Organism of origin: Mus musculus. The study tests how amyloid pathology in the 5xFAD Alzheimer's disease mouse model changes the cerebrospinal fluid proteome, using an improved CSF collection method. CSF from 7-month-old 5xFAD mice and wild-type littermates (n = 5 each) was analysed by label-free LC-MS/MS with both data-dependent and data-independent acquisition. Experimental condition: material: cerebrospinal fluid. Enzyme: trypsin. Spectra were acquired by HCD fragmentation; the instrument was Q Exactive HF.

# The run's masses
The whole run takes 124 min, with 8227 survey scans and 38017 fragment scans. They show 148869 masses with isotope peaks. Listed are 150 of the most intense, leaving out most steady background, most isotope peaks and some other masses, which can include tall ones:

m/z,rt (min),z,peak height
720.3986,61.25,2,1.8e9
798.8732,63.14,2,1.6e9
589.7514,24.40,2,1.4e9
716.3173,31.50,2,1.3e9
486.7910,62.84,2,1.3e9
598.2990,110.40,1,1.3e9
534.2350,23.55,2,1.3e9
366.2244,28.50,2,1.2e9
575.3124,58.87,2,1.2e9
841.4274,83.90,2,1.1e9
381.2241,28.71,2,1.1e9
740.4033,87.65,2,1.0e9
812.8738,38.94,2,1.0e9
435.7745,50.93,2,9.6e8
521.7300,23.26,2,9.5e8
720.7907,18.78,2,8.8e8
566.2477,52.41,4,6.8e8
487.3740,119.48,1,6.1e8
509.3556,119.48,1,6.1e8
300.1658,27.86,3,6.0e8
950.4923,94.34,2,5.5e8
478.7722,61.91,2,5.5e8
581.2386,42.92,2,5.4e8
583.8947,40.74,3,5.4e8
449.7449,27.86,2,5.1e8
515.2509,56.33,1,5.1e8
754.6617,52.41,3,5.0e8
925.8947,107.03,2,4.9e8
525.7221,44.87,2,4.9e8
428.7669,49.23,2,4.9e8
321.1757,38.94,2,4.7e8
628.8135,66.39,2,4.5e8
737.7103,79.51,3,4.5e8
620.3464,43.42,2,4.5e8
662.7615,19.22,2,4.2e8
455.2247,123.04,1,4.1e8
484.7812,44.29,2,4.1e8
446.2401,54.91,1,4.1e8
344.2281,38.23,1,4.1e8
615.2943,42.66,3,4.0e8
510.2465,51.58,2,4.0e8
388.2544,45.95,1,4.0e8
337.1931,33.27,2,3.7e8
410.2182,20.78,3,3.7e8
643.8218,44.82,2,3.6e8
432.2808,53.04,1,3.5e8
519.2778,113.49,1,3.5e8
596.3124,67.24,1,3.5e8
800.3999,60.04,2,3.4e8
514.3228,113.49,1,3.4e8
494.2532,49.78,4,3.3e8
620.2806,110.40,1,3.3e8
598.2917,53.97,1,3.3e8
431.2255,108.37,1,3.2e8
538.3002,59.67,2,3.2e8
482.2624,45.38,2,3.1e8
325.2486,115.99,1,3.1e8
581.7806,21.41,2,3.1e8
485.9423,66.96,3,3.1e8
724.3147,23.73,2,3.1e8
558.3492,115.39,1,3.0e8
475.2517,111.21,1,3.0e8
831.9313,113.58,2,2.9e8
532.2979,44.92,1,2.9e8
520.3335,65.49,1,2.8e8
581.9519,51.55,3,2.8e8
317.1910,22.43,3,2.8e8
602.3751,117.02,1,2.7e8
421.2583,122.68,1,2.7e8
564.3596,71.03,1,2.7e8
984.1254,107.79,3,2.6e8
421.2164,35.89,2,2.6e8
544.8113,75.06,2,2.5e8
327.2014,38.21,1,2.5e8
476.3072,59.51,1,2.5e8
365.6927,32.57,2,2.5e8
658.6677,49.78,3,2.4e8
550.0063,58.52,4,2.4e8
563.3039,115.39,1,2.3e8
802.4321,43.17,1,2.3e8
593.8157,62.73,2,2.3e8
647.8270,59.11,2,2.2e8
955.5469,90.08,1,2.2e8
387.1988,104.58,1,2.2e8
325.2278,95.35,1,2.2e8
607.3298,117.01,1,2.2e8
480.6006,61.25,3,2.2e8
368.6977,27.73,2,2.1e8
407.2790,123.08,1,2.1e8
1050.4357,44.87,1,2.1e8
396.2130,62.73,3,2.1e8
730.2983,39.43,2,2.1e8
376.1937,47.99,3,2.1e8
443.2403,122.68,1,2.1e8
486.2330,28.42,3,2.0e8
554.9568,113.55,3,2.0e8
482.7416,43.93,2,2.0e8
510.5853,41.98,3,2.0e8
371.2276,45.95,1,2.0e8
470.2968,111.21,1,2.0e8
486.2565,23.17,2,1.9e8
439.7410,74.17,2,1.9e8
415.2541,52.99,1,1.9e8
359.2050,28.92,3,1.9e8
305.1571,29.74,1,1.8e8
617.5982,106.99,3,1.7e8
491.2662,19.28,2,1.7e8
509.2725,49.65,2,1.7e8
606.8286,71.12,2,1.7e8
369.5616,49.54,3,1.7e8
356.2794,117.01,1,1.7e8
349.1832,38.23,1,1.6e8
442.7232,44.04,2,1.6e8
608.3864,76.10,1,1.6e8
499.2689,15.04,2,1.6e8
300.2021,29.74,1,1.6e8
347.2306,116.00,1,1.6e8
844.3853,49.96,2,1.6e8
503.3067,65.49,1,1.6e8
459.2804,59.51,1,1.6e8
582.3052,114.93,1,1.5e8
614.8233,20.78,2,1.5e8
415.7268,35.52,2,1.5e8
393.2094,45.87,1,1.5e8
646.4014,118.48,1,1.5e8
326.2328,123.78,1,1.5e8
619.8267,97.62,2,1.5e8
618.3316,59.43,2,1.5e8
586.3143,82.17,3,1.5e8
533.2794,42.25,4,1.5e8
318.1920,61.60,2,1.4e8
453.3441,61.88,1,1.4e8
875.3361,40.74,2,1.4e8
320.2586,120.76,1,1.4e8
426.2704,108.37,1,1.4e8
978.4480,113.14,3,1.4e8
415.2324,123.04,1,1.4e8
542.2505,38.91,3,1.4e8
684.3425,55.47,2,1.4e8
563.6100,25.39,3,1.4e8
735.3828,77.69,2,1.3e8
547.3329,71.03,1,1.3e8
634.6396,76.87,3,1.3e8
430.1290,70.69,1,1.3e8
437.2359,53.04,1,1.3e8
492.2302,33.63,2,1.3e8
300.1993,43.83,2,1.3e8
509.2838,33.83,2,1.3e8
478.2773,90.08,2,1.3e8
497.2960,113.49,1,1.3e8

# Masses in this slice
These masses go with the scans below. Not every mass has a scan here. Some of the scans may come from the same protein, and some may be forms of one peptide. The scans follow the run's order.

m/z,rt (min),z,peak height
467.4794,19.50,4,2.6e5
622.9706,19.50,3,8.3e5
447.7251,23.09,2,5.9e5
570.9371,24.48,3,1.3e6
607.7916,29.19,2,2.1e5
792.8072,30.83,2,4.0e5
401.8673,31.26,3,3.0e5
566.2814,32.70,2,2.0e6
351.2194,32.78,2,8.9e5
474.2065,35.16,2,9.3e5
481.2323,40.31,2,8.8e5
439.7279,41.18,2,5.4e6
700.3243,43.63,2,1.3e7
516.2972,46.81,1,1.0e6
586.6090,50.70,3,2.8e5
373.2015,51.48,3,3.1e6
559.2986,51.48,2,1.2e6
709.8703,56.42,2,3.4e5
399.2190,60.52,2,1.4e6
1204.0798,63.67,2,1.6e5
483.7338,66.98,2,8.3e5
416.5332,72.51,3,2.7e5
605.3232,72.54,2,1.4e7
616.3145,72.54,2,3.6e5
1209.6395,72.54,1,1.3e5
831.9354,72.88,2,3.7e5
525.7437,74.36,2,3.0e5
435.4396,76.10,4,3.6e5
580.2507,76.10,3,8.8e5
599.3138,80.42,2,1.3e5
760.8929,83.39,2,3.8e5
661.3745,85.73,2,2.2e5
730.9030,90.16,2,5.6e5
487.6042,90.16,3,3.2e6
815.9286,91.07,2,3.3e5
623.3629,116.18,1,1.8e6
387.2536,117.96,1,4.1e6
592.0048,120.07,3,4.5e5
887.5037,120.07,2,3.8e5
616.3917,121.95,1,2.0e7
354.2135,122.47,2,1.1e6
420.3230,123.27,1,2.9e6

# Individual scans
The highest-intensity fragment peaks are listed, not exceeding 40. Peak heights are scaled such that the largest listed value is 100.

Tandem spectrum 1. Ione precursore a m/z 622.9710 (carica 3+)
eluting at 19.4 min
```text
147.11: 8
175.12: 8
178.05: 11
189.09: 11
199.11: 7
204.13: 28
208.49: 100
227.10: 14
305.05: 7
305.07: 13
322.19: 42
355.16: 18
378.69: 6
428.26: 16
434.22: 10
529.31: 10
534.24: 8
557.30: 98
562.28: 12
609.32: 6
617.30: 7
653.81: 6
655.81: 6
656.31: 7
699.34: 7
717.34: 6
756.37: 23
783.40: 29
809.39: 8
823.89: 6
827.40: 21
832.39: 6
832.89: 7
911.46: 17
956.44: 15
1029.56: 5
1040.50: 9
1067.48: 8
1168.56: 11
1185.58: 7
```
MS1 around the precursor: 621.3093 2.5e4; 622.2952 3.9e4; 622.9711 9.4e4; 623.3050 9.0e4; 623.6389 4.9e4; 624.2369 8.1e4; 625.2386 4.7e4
Fragment annotation:
147.11  y(1)
204.13  y(2)
434.22  y(4)
562.28  y(5)
699.34  y(6)
756.37  y(7)
378.69  y(7)²⁺
827.40  y(8)
956.44  y(9)
655.81  y(12)²⁺
428.26  b(4)
557.30  b(5)
783.40  b(7)
911.46  b(8)
1040.50  b(9)
1168.56  b(11)
717.34  b(13)²⁺
832.39  b(15)²⁺
809.39  y(8)-H2O
1067.48  y(10)-NH3
534.24  y(10)-NH3²⁺
529.31  a(5)
617.30  p-NH3³⁺
199.11  internal-EP-CO
227.10  internal-EP
355.16  internal-PEQ
656.31  y(12)²⁺ 13C
832.89  b(15)²⁺ 13C
Suggested sequence: RASLEPEQEAGHQTEGK [99%]

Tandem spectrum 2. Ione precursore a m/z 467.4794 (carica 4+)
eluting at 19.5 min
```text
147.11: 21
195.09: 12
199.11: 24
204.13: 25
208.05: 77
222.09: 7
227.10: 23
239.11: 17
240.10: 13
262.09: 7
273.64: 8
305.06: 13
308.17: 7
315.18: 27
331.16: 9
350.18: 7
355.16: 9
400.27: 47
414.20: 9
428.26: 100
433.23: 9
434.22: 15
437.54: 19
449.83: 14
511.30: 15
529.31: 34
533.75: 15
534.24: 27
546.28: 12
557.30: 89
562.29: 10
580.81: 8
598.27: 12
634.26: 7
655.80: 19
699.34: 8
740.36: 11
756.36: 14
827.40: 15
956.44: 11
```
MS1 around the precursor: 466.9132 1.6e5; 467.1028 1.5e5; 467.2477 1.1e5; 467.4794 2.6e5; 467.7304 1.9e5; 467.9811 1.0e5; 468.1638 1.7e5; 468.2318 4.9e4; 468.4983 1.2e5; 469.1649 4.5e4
Same neutral mass as scan 1, in a different charge state and at about the same time. The peaks in common include scan 1's y(2), y(4), y(5), y(6), y(7), y(8), y(9) and y(12)²⁺.
Fragment annotation:
147.11  y(1)
204.13  y(2)
434.22  y(4)
562.29  y(5)
699.34  y(6)
350.18  y(6)²⁺
756.36  y(7)
827.40  y(8)
414.20  y(8)²⁺
956.44  y(9)
655.80  y(12)²⁺
437.54  y(12)³⁺
315.18  b(3)
428.26  b(4)
557.30  b(5)
533.75  y(10)-H2O²⁺
534.24  y(10)-NH3²⁺
598.27  y(11)-H2O²⁺
400.27  a(4)
529.31  a(5)
195.09  internal-GH
199.11  internal-EP-CO
227.10  internal-EP
355.16  internal-PEQ
Suggested sequence: RASLEPEQEAGHQTEGK [99%]

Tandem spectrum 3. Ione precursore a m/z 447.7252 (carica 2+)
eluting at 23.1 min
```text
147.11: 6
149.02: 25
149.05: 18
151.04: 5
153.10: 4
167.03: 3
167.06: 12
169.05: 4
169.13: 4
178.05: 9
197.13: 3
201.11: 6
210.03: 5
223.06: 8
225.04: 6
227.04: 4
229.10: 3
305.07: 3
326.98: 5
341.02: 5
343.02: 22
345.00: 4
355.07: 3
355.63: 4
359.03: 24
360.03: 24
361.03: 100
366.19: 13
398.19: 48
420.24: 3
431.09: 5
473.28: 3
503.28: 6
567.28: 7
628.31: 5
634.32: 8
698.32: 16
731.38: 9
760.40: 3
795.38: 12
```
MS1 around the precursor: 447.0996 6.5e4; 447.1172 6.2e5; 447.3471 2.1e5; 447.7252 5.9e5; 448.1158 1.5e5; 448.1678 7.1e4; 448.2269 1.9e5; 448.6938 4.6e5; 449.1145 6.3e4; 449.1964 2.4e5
Fragment annotation:
147.11  y(1)
420.24  y(4)
567.28  y(5)
698.32  y(6)
795.38  y(7)
398.19  y(7)²⁺
197.13  b(2)
503.28  y(5)-CH4SO
634.32  y(6)-CH4SO
731.38  y(7)-CH4SO
366.19  y(7)-CH4SO²⁺
169.13  a(2)
Suggested sequence: VPMM[Oxidation]SSVK [95%]

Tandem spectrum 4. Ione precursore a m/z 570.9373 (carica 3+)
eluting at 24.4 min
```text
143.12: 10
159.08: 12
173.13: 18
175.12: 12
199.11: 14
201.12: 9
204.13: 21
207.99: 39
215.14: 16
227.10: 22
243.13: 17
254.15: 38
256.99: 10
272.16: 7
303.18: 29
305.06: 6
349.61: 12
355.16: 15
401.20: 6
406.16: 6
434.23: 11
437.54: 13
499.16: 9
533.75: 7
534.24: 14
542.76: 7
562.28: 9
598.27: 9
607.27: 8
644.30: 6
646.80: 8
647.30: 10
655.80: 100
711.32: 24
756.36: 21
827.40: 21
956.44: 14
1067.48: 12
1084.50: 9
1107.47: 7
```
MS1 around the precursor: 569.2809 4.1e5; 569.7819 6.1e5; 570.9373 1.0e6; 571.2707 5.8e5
Compared with scan 2, the neutral mass is about 156.10 Da lighter. Shared peaks include scan 2's y(2), y(4), y(5), y(7), y(8), y(9) and y(12)²⁺. Shifted by that mass: scan 2's b(3) to 159.08 (b(2) here), b(4) to 272.16 (b(3) here), b(5) to 401.20 (b(4) here).
Fragment annotation:
204.13  y(2)
434.23  y(4)
562.28  y(5)
756.36  y(7)
827.40  y(8)
956.44  y(9)
1084.50  y(10)
542.76  y(10)²⁺
607.27  y(11)²⁺
655.80  y(12)²⁺
159.08  b(2)
272.16  b(3)
401.20  b(4)
1067.48  y(10)-NH3
533.75  y(10)-H2O²⁺
534.24  y(10)-NH3²⁺
598.27  y(11)-H2O²⁺
646.80  y(12)-H2O²⁺
647.30  y(12)-NH3²⁺
711.32  y(13)-H2O²⁺
254.15  b(3)-H2O
173.13  internal-SL-CO
199.11  internal-EP-CO
201.12  internal-SL
215.14  internal-LE-CO
227.10  internal-EP
243.13  internal-LE
355.16  internal-PEQ
Suggested sequence: ASLEPEQEAGHQTEGK [99%]

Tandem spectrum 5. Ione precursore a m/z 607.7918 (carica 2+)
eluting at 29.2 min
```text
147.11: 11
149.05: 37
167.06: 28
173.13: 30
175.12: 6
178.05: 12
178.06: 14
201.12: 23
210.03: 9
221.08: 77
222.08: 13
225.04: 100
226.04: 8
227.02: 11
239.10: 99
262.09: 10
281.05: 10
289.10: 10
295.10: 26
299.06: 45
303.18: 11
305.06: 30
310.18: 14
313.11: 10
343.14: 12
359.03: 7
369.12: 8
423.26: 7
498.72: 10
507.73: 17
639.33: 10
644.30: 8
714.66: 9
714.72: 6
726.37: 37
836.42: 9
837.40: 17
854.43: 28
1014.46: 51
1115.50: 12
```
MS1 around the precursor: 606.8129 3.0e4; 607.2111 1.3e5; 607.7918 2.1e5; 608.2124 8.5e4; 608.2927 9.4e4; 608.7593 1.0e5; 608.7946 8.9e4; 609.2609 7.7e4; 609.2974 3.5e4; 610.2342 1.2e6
Fragment annotation:
147.11  y(1)
310.18  y(2)
423.26  y(3)
639.33  y(5)
726.37  y(6)
854.43  y(7)
1014.46  y(8)
507.73  y(8)²⁺
1115.50  y(9)
201.12  b(2)
836.42  y(7)-H2O
837.40  y(7)-NH3
498.72  y(8)-H2O²⁺
343.14  b(3)-H2O
173.13  a(2)
Suggested sequence: VTC[Carbamidomethyl]QSSELYK [99%]

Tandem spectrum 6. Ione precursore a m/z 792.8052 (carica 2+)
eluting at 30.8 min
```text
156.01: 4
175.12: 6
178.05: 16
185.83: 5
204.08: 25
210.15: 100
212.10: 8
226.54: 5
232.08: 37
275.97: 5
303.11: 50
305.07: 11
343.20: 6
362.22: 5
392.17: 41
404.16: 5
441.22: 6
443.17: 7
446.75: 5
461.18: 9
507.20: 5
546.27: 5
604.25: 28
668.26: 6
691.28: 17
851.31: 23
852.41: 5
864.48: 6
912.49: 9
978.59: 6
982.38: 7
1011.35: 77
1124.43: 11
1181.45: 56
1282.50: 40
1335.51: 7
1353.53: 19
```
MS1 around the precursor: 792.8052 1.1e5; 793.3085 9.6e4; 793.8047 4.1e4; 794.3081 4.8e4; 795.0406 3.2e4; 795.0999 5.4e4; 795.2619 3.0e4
Fragment annotation:
175.12  y(1)
392.17  y(3)
507.20  y(4)
604.25  y(5)
691.28  y(6)
851.31  y(7)
1011.35  y(8)
1124.43  y(9)
1181.45  y(10)
1282.50  y(11)
1353.53  y(12)
232.08  b(2)
303.11  b(3)
404.16  b(4)
461.18  b(5)
668.26  y(12)-H2O²⁺
443.17  b(5)-H2O
204.08  a(2)
343.20  internal-ATGI
Suggested sequence: C[Carbamidomethyl]AATGIC[Carbamidomethyl]C[Carbamidomethyl]SPDGC[Carbamidomethyl]R [99%]

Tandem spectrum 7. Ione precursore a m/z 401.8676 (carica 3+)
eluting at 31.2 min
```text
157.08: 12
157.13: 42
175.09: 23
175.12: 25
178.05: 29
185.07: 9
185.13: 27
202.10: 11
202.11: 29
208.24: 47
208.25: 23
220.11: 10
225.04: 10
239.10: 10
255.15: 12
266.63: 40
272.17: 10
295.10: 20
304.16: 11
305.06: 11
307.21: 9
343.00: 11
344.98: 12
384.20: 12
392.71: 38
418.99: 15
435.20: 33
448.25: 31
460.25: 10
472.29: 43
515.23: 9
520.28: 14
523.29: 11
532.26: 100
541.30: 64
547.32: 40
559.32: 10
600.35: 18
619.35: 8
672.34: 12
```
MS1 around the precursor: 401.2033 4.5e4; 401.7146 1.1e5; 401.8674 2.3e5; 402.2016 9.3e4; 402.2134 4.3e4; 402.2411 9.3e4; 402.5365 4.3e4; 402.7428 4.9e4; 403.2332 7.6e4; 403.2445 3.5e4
Fragment annotation:
175.12  y(1)
304.16  y(2)
435.20  y(3)
532.26  y(4)
266.63  y(4)²⁺
541.30  b(5)
672.34  b(6)
515.23  y(4)-NH3
307.21  b(3)-H2O
523.29  b(5)-H2O
Suggested sequence: KPVSEMPMER [99%]

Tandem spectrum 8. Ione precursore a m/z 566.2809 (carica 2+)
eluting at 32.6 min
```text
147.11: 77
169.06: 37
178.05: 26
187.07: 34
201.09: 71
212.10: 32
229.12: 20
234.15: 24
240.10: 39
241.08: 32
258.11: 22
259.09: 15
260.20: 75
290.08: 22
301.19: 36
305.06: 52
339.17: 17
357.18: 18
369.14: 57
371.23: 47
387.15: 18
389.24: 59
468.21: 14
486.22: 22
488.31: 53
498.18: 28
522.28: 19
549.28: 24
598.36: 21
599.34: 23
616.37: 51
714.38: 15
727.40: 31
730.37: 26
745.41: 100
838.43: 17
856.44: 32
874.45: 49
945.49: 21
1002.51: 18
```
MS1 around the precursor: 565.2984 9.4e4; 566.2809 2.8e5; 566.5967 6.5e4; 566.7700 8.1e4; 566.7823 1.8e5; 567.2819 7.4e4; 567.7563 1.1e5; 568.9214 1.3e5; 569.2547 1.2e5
Fragment annotation:
147.11  y(1)
260.20  y(2)
389.24  y(3)
488.31  y(4)
616.37  y(5)
745.41  y(6)
874.45  y(7)
945.49  y(8)
1002.51  y(9)
187.07  b(2)
258.11  b(3)
387.15  b(4)
371.23  y(3)-H2O
598.36  y(5)-H2O
599.34  y(5)-NH3
727.40  y(6)-H2O
856.44  y(7)-H2O
169.06  b(2)-H2O
240.10  b(3)-H2O
369.14  b(4)-H2O
498.18  b(5)-H2O
201.09  internal-AE
229.12  internal-VE
241.08  internal-EE-H2O
259.09  internal-EE
339.17  internal-EQV-H2O
357.18  internal-EQV
486.22  internal-EEQV
Suggested sequence: EGAEEQVEIK [99%]

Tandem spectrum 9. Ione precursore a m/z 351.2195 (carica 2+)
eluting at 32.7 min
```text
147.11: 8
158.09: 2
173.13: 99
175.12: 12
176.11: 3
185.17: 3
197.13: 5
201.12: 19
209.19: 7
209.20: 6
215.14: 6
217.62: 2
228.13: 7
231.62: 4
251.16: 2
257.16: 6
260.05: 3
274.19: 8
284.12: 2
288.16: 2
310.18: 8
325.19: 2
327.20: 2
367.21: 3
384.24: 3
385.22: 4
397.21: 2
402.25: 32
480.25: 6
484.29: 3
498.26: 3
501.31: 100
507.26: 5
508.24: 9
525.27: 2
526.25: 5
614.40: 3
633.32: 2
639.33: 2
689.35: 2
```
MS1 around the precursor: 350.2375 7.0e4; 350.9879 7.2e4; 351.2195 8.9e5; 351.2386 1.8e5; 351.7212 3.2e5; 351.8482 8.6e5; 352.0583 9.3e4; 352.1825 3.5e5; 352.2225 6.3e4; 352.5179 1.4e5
Fragment annotation:
175.12  y(1)
402.25  y(4)
501.31  y(5)
251.16  y(5)²⁺
201.12  b(2)
158.09  y(1)-NH3
384.24  y(4)-H2O
385.22  y(4)-NH3
484.29  y(5)-NH3
173.13  a(2)
228.13  internal-GGI
327.20  internal-VGGI
Suggested sequence: VTVGGIR [70%]

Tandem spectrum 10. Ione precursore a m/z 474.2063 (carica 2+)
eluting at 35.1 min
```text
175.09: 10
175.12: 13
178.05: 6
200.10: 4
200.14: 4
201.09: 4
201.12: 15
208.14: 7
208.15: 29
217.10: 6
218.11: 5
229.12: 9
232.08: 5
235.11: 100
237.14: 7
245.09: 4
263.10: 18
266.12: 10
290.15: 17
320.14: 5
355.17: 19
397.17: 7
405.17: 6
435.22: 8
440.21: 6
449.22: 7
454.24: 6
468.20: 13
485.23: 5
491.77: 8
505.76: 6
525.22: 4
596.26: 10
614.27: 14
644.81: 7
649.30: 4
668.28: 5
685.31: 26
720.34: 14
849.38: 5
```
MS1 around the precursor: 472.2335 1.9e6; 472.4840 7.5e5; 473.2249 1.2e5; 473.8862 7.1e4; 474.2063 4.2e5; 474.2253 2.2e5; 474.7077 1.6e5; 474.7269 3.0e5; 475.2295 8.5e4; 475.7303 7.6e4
Fragment annotation:
218.11  y(2)
355.17  y(3)
454.24  y(4)
614.27  y(5)
685.31  y(6)
263.10  b(2)
200.10  y(2)-H2O
201.09  y(2)-NH3
668.28  y(6)-NH3
245.09  b(2)-H2O
235.11  a(2)
232.08  internal-AC[Carbamidomethyl]
237.14  internal-VH
266.12  internal-HQ
397.17  internal-C[Carbamidomethyl]VH
468.20  internal-AC[Carbamidomethyl]VH
525.22  internal-C[Carbamidomethyl]VHQ
Suggested sequence: DFAC[Carbamidomethyl]VHQA [99%]

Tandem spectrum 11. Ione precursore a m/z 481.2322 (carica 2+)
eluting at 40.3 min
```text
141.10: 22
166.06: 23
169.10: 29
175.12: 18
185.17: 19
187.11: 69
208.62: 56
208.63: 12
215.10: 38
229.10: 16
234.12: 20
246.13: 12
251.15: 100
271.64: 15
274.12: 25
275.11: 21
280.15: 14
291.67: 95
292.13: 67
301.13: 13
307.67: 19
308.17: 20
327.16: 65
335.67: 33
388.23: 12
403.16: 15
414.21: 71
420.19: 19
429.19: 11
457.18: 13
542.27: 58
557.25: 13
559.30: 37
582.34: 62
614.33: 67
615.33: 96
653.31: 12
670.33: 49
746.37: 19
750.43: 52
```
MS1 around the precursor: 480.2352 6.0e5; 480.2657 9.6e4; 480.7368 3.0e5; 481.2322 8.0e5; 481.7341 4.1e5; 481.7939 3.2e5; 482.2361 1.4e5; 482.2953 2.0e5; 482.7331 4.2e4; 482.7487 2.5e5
Fragment annotation:
292.13  y(2)
420.19  y(3)
251.15  b(2)
414.21  b(3)
542.27  b(4)
271.64  b(4)²⁺
670.33  b(5)
335.67  b(5)²⁺
274.12  y(2)-H2O
403.16  y(3)-NH3
653.31  b(5)-NH3
327.16  b(5)-NH3²⁺
429.19  internal-HYQ
557.25  internal-HYQQ
Suggested sequence: IHYQQC[Carbamidomethyl]L [90%]

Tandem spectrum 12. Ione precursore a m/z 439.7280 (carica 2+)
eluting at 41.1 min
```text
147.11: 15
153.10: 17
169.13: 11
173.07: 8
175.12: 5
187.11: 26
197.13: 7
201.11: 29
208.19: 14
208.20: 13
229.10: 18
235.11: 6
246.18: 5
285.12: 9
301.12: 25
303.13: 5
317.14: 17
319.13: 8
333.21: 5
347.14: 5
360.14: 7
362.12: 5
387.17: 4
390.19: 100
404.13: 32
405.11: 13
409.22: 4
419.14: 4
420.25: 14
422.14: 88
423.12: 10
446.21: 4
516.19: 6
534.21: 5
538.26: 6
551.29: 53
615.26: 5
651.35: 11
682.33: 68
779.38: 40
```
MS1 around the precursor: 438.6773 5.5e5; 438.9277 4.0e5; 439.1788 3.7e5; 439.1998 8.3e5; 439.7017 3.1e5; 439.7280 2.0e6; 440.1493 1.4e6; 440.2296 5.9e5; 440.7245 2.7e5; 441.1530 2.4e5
Against scan 3, this peptide measures about 15.99 Da lighter. Recurring here: scan 3's b(2), y(1) and y(4). Moved by the same mass, divided by the ion's charge: scan 3's y(5) to 551.29, y(6) to 682.33, y(7) to 779.38, y(7)²⁺ to 390.19.
Fragment annotation:
147.11  y(1)
246.18  y(2)
333.21  y(3)
420.25  y(4)
551.29  y(5)
682.33  y(6)
779.38  y(7)
390.19  y(7)²⁺
197.13  b(2)
615.26  b(6)-H2O
169.13  a(2)
187.11  internal-SV
201.11  internal-PM-CO
229.10  internal-PM
360.14  internal-PMM
534.21  internal-PMMSS
Suggested sequence: VPMMSSVK [99%]

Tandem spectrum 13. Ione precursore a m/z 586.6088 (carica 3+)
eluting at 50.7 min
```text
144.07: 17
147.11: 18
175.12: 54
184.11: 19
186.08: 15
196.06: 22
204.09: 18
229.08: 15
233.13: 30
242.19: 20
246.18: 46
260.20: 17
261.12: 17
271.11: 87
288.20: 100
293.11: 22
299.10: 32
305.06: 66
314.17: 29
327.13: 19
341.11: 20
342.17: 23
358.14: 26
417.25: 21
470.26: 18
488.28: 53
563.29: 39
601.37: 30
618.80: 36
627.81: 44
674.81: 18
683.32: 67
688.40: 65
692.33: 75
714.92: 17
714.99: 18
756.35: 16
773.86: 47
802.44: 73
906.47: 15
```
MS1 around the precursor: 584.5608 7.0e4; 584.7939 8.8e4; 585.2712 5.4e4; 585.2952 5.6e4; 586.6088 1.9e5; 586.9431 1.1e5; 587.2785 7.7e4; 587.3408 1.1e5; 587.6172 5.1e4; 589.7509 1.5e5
Fragment annotation:
175.12  y(1)
288.20  y(2)
417.25  y(3)
488.28  y(4)
601.37  y(5)
688.40  y(6)
802.44  y(7)
470.26  y(8)²⁺
563.29  y(10)²⁺
627.81  y(11)²⁺
692.33  y(12)²⁺
773.86  y(13)²⁺
618.80  y(11)-H2O²⁺
683.32  y(12)-H2O²⁺
358.14  b(3)-NH3
184.11  a(2)
233.13  internal-PY-CO
261.12  internal-PY
293.11  internal-YE
314.17  internal-LAE
Suggested sequence: NPYEEADHNSLAEIR [99%]

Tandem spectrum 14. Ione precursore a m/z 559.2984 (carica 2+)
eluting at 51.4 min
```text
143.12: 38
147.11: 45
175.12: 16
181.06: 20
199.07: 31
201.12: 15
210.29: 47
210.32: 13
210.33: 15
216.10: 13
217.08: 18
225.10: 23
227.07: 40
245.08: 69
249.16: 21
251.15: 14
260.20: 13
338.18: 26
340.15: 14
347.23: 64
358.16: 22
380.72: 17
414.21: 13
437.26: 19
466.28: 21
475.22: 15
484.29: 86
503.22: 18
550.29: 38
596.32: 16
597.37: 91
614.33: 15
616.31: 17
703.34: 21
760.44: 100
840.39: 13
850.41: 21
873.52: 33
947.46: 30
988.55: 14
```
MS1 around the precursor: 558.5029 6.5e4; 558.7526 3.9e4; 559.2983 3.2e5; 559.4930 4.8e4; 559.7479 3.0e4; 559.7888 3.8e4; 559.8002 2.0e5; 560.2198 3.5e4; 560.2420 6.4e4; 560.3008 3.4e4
Fragment annotation:
147.11  y(1)
260.20  y(2)
347.23  y(3)
484.29  y(4)
597.37  y(5)
760.44  y(6)
380.72  y(6)²⁺
873.52  y(7)
437.26  y(7)²⁺
988.55  y(8)
245.08  b(2)
358.16  b(3)
466.28  y(4)-H2O
227.07  b(2)-H2O
340.15  b(3)-H2O
503.22  b(4)-H2O
840.39  b(7)-H2O
217.08  a(2)
550.29  p-H2O²⁺
201.12  internal-SL
225.10  internal-HS
251.15  internal-LH
338.18  internal-LHS
414.21  internal-YLH
Suggested sequence: EDLYLHSLK [99%]

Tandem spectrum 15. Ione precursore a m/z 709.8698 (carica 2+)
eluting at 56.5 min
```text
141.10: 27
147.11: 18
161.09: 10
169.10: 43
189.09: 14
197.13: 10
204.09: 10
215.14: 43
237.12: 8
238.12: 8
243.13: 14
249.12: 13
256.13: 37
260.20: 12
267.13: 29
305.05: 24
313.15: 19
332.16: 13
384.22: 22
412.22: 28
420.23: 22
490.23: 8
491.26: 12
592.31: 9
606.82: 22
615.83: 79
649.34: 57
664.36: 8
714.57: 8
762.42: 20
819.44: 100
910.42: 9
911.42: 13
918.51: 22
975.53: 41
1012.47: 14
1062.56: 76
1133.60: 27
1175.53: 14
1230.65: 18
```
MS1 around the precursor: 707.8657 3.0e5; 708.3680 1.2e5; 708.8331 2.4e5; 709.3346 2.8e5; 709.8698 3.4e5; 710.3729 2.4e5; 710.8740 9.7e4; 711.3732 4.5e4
Fragment annotation:
147.11  y(1)
260.20  y(2)
420.23  y(3)
491.26  y(4)
592.31  y(5)
649.34  y(6)
762.42  y(7)
819.44  y(8)
918.51  y(9)
975.53  y(10)
1062.56  y(11)
1133.60  y(12)
1230.65  y(13)
615.83  y(13)²⁺
189.09  b(2)
606.82  y(13)-H2O²⁺
161.09  a(2)
141.10  internal-PA-CO
169.10  internal-PA
238.12  internal-SPA-H2O
256.13  internal-SPA
313.15  internal-PASG
412.22  internal-PASGV
Suggested sequence: TSPASGVGLGTAC[Carbamidomethyl]IK [99%]

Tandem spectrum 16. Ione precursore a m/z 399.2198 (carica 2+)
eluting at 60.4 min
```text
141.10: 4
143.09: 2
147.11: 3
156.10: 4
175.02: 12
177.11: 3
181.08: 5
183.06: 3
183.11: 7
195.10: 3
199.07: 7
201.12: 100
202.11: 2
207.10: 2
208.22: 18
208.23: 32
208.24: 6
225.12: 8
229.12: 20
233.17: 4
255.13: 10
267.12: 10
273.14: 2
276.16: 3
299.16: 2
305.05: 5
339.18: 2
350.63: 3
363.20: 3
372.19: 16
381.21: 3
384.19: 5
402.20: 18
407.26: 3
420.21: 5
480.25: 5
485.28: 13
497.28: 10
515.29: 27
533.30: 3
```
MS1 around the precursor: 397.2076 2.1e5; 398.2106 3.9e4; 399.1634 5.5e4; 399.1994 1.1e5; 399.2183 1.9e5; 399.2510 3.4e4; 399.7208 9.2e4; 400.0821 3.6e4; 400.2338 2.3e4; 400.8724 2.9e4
Fragment annotation: no ion series assigned
Suggested sequence: none found

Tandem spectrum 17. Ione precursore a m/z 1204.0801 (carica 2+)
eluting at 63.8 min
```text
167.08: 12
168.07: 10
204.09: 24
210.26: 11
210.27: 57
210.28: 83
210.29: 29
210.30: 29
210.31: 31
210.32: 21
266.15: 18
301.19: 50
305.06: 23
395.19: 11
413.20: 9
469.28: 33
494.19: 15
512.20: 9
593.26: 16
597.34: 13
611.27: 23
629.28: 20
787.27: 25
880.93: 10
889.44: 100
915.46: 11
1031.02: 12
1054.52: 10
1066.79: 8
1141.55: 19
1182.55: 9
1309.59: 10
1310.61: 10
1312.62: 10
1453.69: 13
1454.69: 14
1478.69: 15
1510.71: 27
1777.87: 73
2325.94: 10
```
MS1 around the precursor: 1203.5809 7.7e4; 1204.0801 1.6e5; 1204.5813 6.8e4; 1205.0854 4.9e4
Fragment annotation:
301.19  y(3)
469.28  y(5)
597.34  y(7)
1054.52  y(12)
1141.55  y(13)
1453.69  y(17)
1510.71  y(18)
1777.87  y(21)
889.44  y(21)²⁺
1031.02  y(24)²⁺
629.28  b(6)
880.93  y(21)-NH3²⁺
512.20  b(5)-H2O
611.27  b(6)-H2O
266.15  internal-PAP
413.20  internal-EPSV
1454.69  y(17) 13C
Suggested sequence: ESEPSVPGLGPGSASGPSTDGAPAPGK as its M+1 isotope [90%]

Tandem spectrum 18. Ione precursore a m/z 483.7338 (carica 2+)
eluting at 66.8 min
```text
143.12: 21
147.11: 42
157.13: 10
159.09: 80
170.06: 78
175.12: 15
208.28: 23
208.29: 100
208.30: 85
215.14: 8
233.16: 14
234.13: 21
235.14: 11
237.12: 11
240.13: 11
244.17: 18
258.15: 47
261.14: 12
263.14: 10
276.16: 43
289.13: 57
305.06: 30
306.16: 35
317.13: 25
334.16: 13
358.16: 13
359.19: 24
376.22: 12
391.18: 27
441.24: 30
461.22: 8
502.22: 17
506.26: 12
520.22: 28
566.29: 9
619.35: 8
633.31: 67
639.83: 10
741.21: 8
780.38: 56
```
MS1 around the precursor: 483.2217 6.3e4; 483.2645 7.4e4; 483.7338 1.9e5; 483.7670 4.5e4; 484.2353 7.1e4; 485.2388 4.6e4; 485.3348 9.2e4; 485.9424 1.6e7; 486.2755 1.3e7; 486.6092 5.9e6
Fragment annotation:
147.11  y(1)
276.16  y(2)
391.18  y(3)
520.22  y(4)
633.31  y(5)
780.38  y(6)
334.16  b(2)
258.15  y(2)-H2O
502.22  y(4)-H2O
306.16  a(2)
358.16  internal-LED
159.09  W immonium
Suggested sequence: WFLEDEK [99%]

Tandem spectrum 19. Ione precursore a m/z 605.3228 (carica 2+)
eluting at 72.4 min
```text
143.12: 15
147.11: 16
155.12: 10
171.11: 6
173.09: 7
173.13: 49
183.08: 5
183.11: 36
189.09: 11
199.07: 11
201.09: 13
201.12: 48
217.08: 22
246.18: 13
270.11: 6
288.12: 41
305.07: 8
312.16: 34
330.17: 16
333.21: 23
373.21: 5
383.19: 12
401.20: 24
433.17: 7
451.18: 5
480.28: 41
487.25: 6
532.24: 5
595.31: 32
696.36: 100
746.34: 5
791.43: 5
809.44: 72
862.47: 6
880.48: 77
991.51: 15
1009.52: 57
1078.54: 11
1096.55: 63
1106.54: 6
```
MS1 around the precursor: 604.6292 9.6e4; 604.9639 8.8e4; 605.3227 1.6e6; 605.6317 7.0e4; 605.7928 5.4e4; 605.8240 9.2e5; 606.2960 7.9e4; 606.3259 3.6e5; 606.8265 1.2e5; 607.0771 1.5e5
Fragment annotation:
147.11  y(1)
246.18  y(2)
333.21  y(3)
480.28  y(4)
595.31  y(5)
696.36  y(6)
809.44  y(7)
880.48  y(8)
1009.52  y(9)
1096.55  y(10)
201.12  b(2)
330.17  b(3)
401.20  b(4)
791.43  y(7)-H2O
862.47  y(8)-H2O
991.51  y(9)-H2O
1078.54  y(10)-H2O
183.11  b(2)-H2O
312.16  b(3)-H2O
383.19  b(4)-H2O
173.13  a(2)
373.21  a(4)
173.09  internal-EA-CO
183.08  internal-EA-H2O
189.09  internal-SE-CO
199.07  internal-SE-H2O
201.09  internal-EA
217.08  internal-SE
270.11  internal-SEA-H2O
288.12  internal-SEA
451.18  internal-TDFS
Suggested sequence: LSEALTDFSVK [99%]

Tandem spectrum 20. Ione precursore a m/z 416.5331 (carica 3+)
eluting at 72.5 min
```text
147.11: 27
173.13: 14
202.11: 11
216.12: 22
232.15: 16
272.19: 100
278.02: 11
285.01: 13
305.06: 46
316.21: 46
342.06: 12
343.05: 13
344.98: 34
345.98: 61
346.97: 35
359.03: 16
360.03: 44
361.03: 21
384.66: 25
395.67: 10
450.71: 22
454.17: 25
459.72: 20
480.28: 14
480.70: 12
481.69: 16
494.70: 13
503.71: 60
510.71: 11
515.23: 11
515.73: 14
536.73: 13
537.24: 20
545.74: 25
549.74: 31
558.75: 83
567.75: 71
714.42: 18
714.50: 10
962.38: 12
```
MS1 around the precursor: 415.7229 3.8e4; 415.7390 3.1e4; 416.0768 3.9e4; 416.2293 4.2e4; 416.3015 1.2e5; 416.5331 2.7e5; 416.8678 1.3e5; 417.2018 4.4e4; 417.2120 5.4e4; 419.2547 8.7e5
Fragment annotation:
147.11  y(1)
480.28  y(4)
459.72  y(8)²⁺
567.75  y(10)²⁺
450.71  y(8)-H2O²⁺
515.23  y(9)-H2O²⁺
558.75  y(10)-H2O²⁺
173.13  a(2)
515.73  y(9)-H2O²⁺ 13C
Suggested sequence: LSEALTDFSVK + a calcium ion in place of two protons (+37.947 Da) (site open) [25%]

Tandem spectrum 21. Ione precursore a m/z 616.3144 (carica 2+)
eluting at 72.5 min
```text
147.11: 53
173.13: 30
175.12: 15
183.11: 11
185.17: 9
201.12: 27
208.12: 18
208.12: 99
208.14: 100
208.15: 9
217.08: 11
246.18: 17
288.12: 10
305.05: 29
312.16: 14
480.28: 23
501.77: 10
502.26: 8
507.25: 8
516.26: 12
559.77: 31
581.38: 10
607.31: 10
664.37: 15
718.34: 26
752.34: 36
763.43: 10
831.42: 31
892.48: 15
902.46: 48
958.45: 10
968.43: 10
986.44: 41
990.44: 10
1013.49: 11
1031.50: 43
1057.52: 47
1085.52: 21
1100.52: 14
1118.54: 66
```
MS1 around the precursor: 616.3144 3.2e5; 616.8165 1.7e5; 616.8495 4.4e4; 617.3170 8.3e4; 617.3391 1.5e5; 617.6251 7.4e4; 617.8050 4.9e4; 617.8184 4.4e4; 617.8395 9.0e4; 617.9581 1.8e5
Relative to scan 19, this peptide measures about 21.98 Da heavier. Shared peaks include scan 19's b(2), y(1), y(2) and y(4). Shifted by that mass: scan 19's y(6) to 718.34, y(7) to 831.42, y(8) to 902.46, y(9) to 1031.50, y(10) to 1118.54.
Fragment annotation:
147.11  y(1)
246.18  y(2)
480.28  y(4)
718.34  y(6)
831.42  y(7)
902.46  y(8)
1031.50  y(9)
516.26  y(9)²⁺
1118.54  y(10)
559.77  y(10)²⁺
201.12  b(2)
752.34  b(7)
986.44  b(9)
1085.52  b(10)
1013.49  y(9)-H2O
507.25  y(9)-H2O²⁺
1100.52  y(10)-H2O
183.11  b(2)-H2O
312.16  b(3)-H2O
968.43  b(9)-H2O
173.13  a(2)
958.45  a(9)
1057.52  a(10)
607.31  p-H2O²⁺
217.08  internal-SE
288.12  internal-SEA
Suggested sequence: LSEALTDFSVK + a sodium ion in place of a proton (+21.982 Da) (site open) [90%]

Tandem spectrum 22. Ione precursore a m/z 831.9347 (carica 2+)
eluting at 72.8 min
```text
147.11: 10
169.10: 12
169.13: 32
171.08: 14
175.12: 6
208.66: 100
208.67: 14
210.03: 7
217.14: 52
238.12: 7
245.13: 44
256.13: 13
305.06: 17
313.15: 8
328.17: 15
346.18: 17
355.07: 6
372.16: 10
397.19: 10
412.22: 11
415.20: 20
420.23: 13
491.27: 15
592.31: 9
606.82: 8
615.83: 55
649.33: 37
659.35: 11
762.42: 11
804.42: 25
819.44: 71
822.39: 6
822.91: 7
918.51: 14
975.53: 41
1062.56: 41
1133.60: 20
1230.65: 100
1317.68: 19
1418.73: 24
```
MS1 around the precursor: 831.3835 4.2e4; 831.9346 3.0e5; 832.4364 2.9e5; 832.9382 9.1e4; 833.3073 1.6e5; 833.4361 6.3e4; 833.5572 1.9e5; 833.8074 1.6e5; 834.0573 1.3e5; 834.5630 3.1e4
Against scan 15, this peptide measures about 244.13 Da heavier. Shared peaks include that scan's y(7), y(8), y(9), y(10), y(11), y(12), y(13) and y(13)²⁺.
Fragment annotation:
147.11  y(1)
420.23  y(3)
491.27  y(4)
592.31  y(5)
649.33  y(6)
762.42  y(7)
819.44  y(8)
918.51  y(9)
975.53  y(10)
1062.56  y(11)
1133.60  y(12)
1230.65  y(13)
615.83  y(13)²⁺
1317.68  y(14)
659.35  y(14)²⁺
1418.73  y(15)
245.13  b(2)
346.18  b(3)
606.82  y(13)-H2O²⁺
328.17  b(3)-H2O
415.20  b(4)-H2O
217.14  a(2)
169.10  internal-PA
238.12  internal-SPA-H2O
256.13  internal-SPA
313.15  internal-PASG
412.22  internal-PASGV
Suggested sequence: LMTSPASGVGLGTAC[Carbamidomethyl]IK [99%]

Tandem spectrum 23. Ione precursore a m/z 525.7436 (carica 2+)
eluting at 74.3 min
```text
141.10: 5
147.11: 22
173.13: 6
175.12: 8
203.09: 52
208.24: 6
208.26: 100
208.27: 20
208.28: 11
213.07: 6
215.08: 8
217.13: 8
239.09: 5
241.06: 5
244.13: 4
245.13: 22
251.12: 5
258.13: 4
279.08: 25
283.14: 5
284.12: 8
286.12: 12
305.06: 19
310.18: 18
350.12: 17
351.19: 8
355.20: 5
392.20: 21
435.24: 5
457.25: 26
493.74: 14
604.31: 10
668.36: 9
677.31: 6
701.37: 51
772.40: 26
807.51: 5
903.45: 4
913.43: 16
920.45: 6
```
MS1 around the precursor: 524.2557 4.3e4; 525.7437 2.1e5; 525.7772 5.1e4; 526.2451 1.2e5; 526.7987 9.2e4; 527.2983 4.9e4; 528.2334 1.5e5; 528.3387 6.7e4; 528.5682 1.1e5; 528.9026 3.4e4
Fragment annotation:
147.11  y(1)
310.18  y(2)
457.25  y(3)
604.31  y(4)
701.37  y(5)
351.19  y(5)²⁺
772.40  y(6)
903.45  y(7)
279.08  b(2)
350.12  b(3)
215.08  b(2)-CH4SO
286.12  b(3)-CH4SO
677.31  b(6)-CH4SO
493.74  p-CH4SO²⁺
392.20  internal-PFF
Suggested sequence: M[Oxidation]MAPFFYK [85%]; MM[Oxidation]APFFYK [10%]

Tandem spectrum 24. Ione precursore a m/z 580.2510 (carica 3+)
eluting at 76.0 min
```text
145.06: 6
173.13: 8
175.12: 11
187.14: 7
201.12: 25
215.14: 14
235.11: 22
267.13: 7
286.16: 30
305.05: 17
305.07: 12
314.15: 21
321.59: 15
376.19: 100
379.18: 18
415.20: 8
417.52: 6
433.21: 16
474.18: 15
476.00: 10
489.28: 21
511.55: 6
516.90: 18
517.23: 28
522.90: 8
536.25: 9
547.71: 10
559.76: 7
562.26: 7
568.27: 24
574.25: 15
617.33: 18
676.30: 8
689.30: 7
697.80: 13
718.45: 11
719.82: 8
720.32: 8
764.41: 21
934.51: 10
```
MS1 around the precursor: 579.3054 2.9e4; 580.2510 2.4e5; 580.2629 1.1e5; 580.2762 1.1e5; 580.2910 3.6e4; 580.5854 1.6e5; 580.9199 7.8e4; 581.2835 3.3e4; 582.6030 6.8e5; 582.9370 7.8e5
Fragment annotation:
175.12  y(1)
489.28  y(4)
617.33  y(5)
764.41  y(6)
934.51  y(8)
676.30  y(11)²⁺
719.82  y(12)²⁺
522.90  y(13)³⁺
145.06  a(2)
574.25  p-H2O³⁺
720.32  y(12)²⁺ 13C
Suggested sequence: GDQSTDYGIFQINSR and a calcium ion in place of two protons (+37.947 Da), position not fixed by the fragments [90%]

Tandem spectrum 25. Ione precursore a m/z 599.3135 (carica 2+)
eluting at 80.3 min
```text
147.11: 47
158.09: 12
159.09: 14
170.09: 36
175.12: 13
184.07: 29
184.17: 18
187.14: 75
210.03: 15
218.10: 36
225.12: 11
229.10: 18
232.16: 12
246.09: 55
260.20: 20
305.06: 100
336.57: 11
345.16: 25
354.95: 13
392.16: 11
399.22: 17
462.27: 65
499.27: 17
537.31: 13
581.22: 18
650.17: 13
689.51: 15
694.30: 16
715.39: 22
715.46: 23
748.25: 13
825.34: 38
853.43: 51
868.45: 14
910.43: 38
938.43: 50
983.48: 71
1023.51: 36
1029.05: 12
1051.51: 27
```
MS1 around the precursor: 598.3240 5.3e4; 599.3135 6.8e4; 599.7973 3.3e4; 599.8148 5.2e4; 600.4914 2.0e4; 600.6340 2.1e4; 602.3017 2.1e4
Fragment annotation:
147.11  y(1)
260.20  y(2)
868.45  y(7)
983.48  y(8)
581.22  b(5)
694.30  b(6)
825.34  b(7)
938.43  b(8)
1051.51  b(9)
187.14  a(2)
910.43  a(8)
1023.51  a(9)
Suggested sequence: TLDNDIMLIK plus a sodium ion in place of a proton (+21.982 Da), site not determined [90%]

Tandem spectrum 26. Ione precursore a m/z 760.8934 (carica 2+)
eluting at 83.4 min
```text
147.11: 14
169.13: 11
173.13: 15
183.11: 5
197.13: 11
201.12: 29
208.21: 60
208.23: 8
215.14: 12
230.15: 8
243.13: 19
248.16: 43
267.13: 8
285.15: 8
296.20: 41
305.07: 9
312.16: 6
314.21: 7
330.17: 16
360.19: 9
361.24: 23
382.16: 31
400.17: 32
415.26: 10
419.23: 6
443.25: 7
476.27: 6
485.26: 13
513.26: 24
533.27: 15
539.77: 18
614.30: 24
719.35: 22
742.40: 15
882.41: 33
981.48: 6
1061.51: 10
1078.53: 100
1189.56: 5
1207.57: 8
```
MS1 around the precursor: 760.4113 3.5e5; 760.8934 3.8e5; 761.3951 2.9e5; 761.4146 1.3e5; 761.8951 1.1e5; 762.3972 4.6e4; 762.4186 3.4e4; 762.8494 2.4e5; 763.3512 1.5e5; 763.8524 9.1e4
Fragment annotation:
147.11  y(1)
419.23  y(4)
533.27  y(5)
719.35  y(6)
882.41  y(7)
981.48  y(8)
1078.53  y(9)
539.77  y(9)²⁺
1207.57  y(10)
201.12  b(2)
314.21  b(3)
443.25  b(4)
1061.51  y(9)-NH3
1189.56  y(10)-H2O
183.11  b(2)-H2O
296.20  b(3)-H2O
173.13  a(2)
415.26  a(4)
169.13  internal-PV-CO
197.13  internal-PV
215.14  internal-LE-CO
243.13  internal-LE
312.16  internal-SLE-H2O
330.17  internal-SLE
360.19  internal-PVY
Suggested sequence: LSLEPVYWNSANK [99%]

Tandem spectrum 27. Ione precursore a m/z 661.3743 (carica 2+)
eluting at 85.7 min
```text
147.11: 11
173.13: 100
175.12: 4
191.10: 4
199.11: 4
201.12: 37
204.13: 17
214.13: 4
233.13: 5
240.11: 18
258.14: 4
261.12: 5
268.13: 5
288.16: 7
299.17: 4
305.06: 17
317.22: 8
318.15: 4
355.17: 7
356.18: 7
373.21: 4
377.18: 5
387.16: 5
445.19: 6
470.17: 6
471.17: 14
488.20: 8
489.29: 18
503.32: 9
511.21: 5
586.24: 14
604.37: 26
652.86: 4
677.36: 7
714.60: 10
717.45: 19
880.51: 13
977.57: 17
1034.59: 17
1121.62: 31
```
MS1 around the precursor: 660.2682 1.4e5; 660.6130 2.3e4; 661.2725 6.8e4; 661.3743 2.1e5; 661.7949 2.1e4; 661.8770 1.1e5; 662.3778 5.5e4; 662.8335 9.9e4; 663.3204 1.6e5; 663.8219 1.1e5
Fragment annotation:
147.11  y(1)
204.13  y(2)
317.22  y(3)
503.32  y(5)
604.37  y(6)
717.45  y(7)
880.51  y(8)
977.57  y(9)
489.29  y(9)²⁺
1034.59  y(10)
1121.62  y(11)
201.12  b(2)
288.16  b(3)
173.13  a(2)
652.86  p-NH3²⁺
233.13  internal-PY-CO
258.14  internal-LSG
261.12  internal-PY
318.15  internal-GPY
Suggested sequence: SLSGPYLTSVLGK [99%]

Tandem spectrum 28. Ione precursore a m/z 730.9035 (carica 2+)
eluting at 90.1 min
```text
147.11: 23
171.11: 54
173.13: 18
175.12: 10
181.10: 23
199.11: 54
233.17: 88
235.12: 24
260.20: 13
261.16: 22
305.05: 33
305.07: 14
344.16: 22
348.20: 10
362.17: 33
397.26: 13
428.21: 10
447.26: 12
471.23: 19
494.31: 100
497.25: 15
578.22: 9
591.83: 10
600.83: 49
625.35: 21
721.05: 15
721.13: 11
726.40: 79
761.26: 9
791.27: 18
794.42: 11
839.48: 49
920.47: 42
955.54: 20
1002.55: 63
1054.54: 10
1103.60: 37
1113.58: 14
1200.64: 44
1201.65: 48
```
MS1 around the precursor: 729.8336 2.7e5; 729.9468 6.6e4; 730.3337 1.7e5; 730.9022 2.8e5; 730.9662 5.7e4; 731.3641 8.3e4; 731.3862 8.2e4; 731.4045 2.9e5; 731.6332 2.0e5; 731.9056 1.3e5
Fragment annotation:
147.11  y(1)
260.20  y(2)
397.26  y(3)
494.31  y(4)
625.35  y(5)
726.40  y(6)
839.48  y(7)
1002.55  y(8)
1103.60  y(9)
1200.64  y(10)
600.83  y(10)²⁺
261.16  b(2)
591.83  y(10)-H2O²⁺
233.17  a(2)
171.11  internal-PT-CO
181.10  internal-PT-H2O
199.11  internal-PT
235.12  internal-PH
344.16  internal-PTY-H2O
348.20  internal-PHI
362.17  internal-PTY
1201.65  y(10) 13C
Suggested sequence: FLPTYLTMPHIK [99%]

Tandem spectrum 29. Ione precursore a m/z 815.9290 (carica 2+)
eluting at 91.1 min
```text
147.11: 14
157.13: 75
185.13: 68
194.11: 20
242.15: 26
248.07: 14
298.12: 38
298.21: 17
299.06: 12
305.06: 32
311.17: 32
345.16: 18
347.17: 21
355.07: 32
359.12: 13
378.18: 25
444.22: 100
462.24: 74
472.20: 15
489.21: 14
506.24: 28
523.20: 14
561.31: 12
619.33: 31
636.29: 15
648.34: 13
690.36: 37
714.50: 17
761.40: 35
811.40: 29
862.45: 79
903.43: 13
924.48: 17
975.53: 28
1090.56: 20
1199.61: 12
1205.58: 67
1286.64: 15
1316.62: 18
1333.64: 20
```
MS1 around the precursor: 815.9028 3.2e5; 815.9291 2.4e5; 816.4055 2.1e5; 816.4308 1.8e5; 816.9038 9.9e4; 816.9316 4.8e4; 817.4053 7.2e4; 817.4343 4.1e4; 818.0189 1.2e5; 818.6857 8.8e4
Fragment annotation:
147.11  y(1)
378.18  y(3)
506.24  y(4)
619.33  y(5)
690.36  y(6)
761.40  y(7)
862.45  y(8)
975.53  y(9)
1090.56  y(10)
1205.58  y(11)
1333.64  y(12)
185.13  b(2)
298.21  b(3)
489.21  y(4)-NH3
1316.62  y(12)-NH3
157.13  a(2)
242.15  internal-LQ
359.12  internal-QDD
472.20  internal-LQDD
Suggested sequence: ALLQDDITAAIQC[Carbamidomethyl]AK [99%]

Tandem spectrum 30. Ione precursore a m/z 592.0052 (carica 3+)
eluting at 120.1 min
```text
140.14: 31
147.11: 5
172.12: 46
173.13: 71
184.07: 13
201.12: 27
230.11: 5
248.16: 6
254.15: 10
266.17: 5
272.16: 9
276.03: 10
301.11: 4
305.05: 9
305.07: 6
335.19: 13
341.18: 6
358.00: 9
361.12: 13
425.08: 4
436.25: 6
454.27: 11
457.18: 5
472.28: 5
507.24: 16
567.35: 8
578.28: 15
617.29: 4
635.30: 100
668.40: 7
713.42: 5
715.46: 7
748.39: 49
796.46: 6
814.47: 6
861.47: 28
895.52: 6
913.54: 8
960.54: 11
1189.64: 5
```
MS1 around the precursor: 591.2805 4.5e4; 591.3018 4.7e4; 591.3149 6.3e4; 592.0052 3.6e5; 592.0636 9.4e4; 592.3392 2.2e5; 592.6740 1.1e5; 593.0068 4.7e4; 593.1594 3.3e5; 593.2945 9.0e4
Fragment annotation:
147.11  y(1)
248.16  y(2)
335.19  y(3)
507.24  y(5)
578.28  y(6)
635.30  y(7)
748.39  y(8)
861.47  y(9)
960.54  y(10)
1189.64  y(12)
201.12  b(2)
272.16  b(3)
472.28  b(5)
814.47  b(8)
913.54  b(9)
617.29  y(7)-H2O
254.15  b(3)-H2O
341.18  b(4)-H2O
454.27  b(5)-H2O
567.35  b(6)-H2O
668.40  b(7)-H2O
796.46  b(8)-H2O
895.52  b(9)-H2O
173.13  a(2)
230.11  internal-TQ
301.11  internal-GAGD
Suggested sequence: SIASLLTQVLLGAGDSTK [99%]

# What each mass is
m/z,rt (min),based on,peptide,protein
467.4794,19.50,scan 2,RASLEPEQEAGHQTEGK,Cgref1
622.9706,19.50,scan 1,RASLEPEQEAGHQTEGK,Cgref1
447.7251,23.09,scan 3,VPMM[Oxidation]SSVK,Serping1
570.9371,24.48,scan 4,ASLEPEQEAGHQTEGK,Cgref1
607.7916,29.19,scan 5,VTC[Carbamidomethyl]QSSELYK,Mgat5
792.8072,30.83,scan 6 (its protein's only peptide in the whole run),C[Carbamidomethyl]AATGIC[Carbamidomethyl]C[Carbamidomethyl]SPDGC[Carbamidomethyl]R,Oxt (rests on one peptide)
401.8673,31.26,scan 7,KPVSEMPMER,Efnb3
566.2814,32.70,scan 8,EGAEEQVEIK,Cgref1
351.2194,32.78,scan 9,VTVGGIR (uncertain),"Fat4, if the peptide is right"
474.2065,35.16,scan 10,DFAC[Carbamidomethyl]VHQA,Serping1
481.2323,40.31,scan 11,IHYQQC[Carbamidomethyl]L,Tcn2
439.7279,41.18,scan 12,VPMMSSVK,Serping1
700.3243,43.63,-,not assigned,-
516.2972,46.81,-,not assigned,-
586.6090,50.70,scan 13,NPYEEADHNSLAEIR,Mgat5
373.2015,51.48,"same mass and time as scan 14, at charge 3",EDLYLHSLK,Tcn2
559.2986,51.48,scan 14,EDLYLHSLK,Tcn2
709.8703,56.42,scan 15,TSPASGVGLGTAC[Carbamidomethyl]IK,Tcn2
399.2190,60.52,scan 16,not assigned,-
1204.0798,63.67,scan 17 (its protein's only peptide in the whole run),ESEPSVPGLGPGSASGPSTDGAPAPGK as its M+1 isotope,Sorcs2 (rests on one peptide)
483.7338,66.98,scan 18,WFLEDEK,Tcn2
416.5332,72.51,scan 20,"LSEALTDFSVK and a calcium ion in place of two protons (+37.947 Da), position not fixed by the fragments (only a guess)","Serping1, if the peptide is right"
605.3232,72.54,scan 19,LSEALTDFSVK,Serping1
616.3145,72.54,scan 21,LSEALTDFSVK + a sodium ion in place of a proton (+21.982 Da) (site open),Serping1
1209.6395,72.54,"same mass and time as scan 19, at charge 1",LSEALTDFSVK,Serping1
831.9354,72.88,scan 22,LMTSPASGVGLGTAC[Carbamidomethyl]IK,Tcn2
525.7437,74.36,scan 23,M[Oxidation]MAPFFYK (site uncertain),Serping1
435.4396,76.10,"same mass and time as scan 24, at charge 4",GDQSTDYGIFQINSR with a calcium ion in place of two protons (+37.947 Da); the site is not settled,Lyz2
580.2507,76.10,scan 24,"GDQSTDYGIFQINSR, carrying a calcium ion in place of two protons (+37.947 Da) at an undetermined site",Lyz2
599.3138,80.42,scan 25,TLDNDIMLIK with a sodium ion in place of a proton (+21.982 Da) (unlocalised),"Trypsin (P00761) of Sus scrofa, a contaminant"
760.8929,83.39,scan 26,LSLEPVYWNSANK,Efnb3
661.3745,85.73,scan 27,SLSGPYLTSVLGK,Tcn2
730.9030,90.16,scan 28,FLPTYLTMPHIK,Serping1
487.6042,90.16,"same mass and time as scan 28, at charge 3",FLPTYLTMPHIK,Serping1
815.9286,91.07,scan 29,ALLQDDITAAIQC[Carbamidomethyl]AK,Lyz2 (or a close relative)
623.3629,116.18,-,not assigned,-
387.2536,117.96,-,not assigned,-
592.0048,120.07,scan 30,SIASLLTQVLLGAGDSTK,Serping1
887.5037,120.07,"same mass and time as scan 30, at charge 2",SIASLLTQVLLGAGDSTK,Serping1
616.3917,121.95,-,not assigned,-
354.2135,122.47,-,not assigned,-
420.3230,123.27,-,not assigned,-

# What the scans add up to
- Scans 1, 2, 4 and 8: 3 peptides of Cell growth regulator with EF hand domain protein 1 (Cgref1, Q8R1U2). These scans cover residues 196-212 and 237-246 of its 281 residues.
- Scans 3, 10, 12, 19, 21, 23, 28 and 30: 6 peptides of Plasma protease C1 inhibitor (Serping1, P97290). These scans cover residues 147-157, 178-195, 207-214, 313-320, 326-333 and 395-406 of its 504 residues. Scan 20 may belong here too.
- Scans 5 and 13: 2 peptides of Alpha-1,6-mannosylglycoprotein 6-beta-N-acetylglucosaminyltransferase A (Mgat5, Q8R4G6). These scans cover residues 204-218 and 678-687 of its 740 residues.
- Scans 7 and 26: 2 peptides of Ephrin-B3 (Efnb3, O35393). These scans cover residues 28-40 and 179-188 of its 340 residues.
- Scans 11, 14, 15, 18, 22 and 27: 6 peptides of Transcobalamin-2 (Tcn2, O88968). These scans cover residues 69-84, 133-139, 256-272 and 378-390 of its 430 residues.
- Scans 24 and 29: 2 peptides of Lysozyme C-2 (Lyz2, P08905). These scans cover residues 66-80 and 101-115 of its 148 residues. 1 of the peptides could also come from a close relative.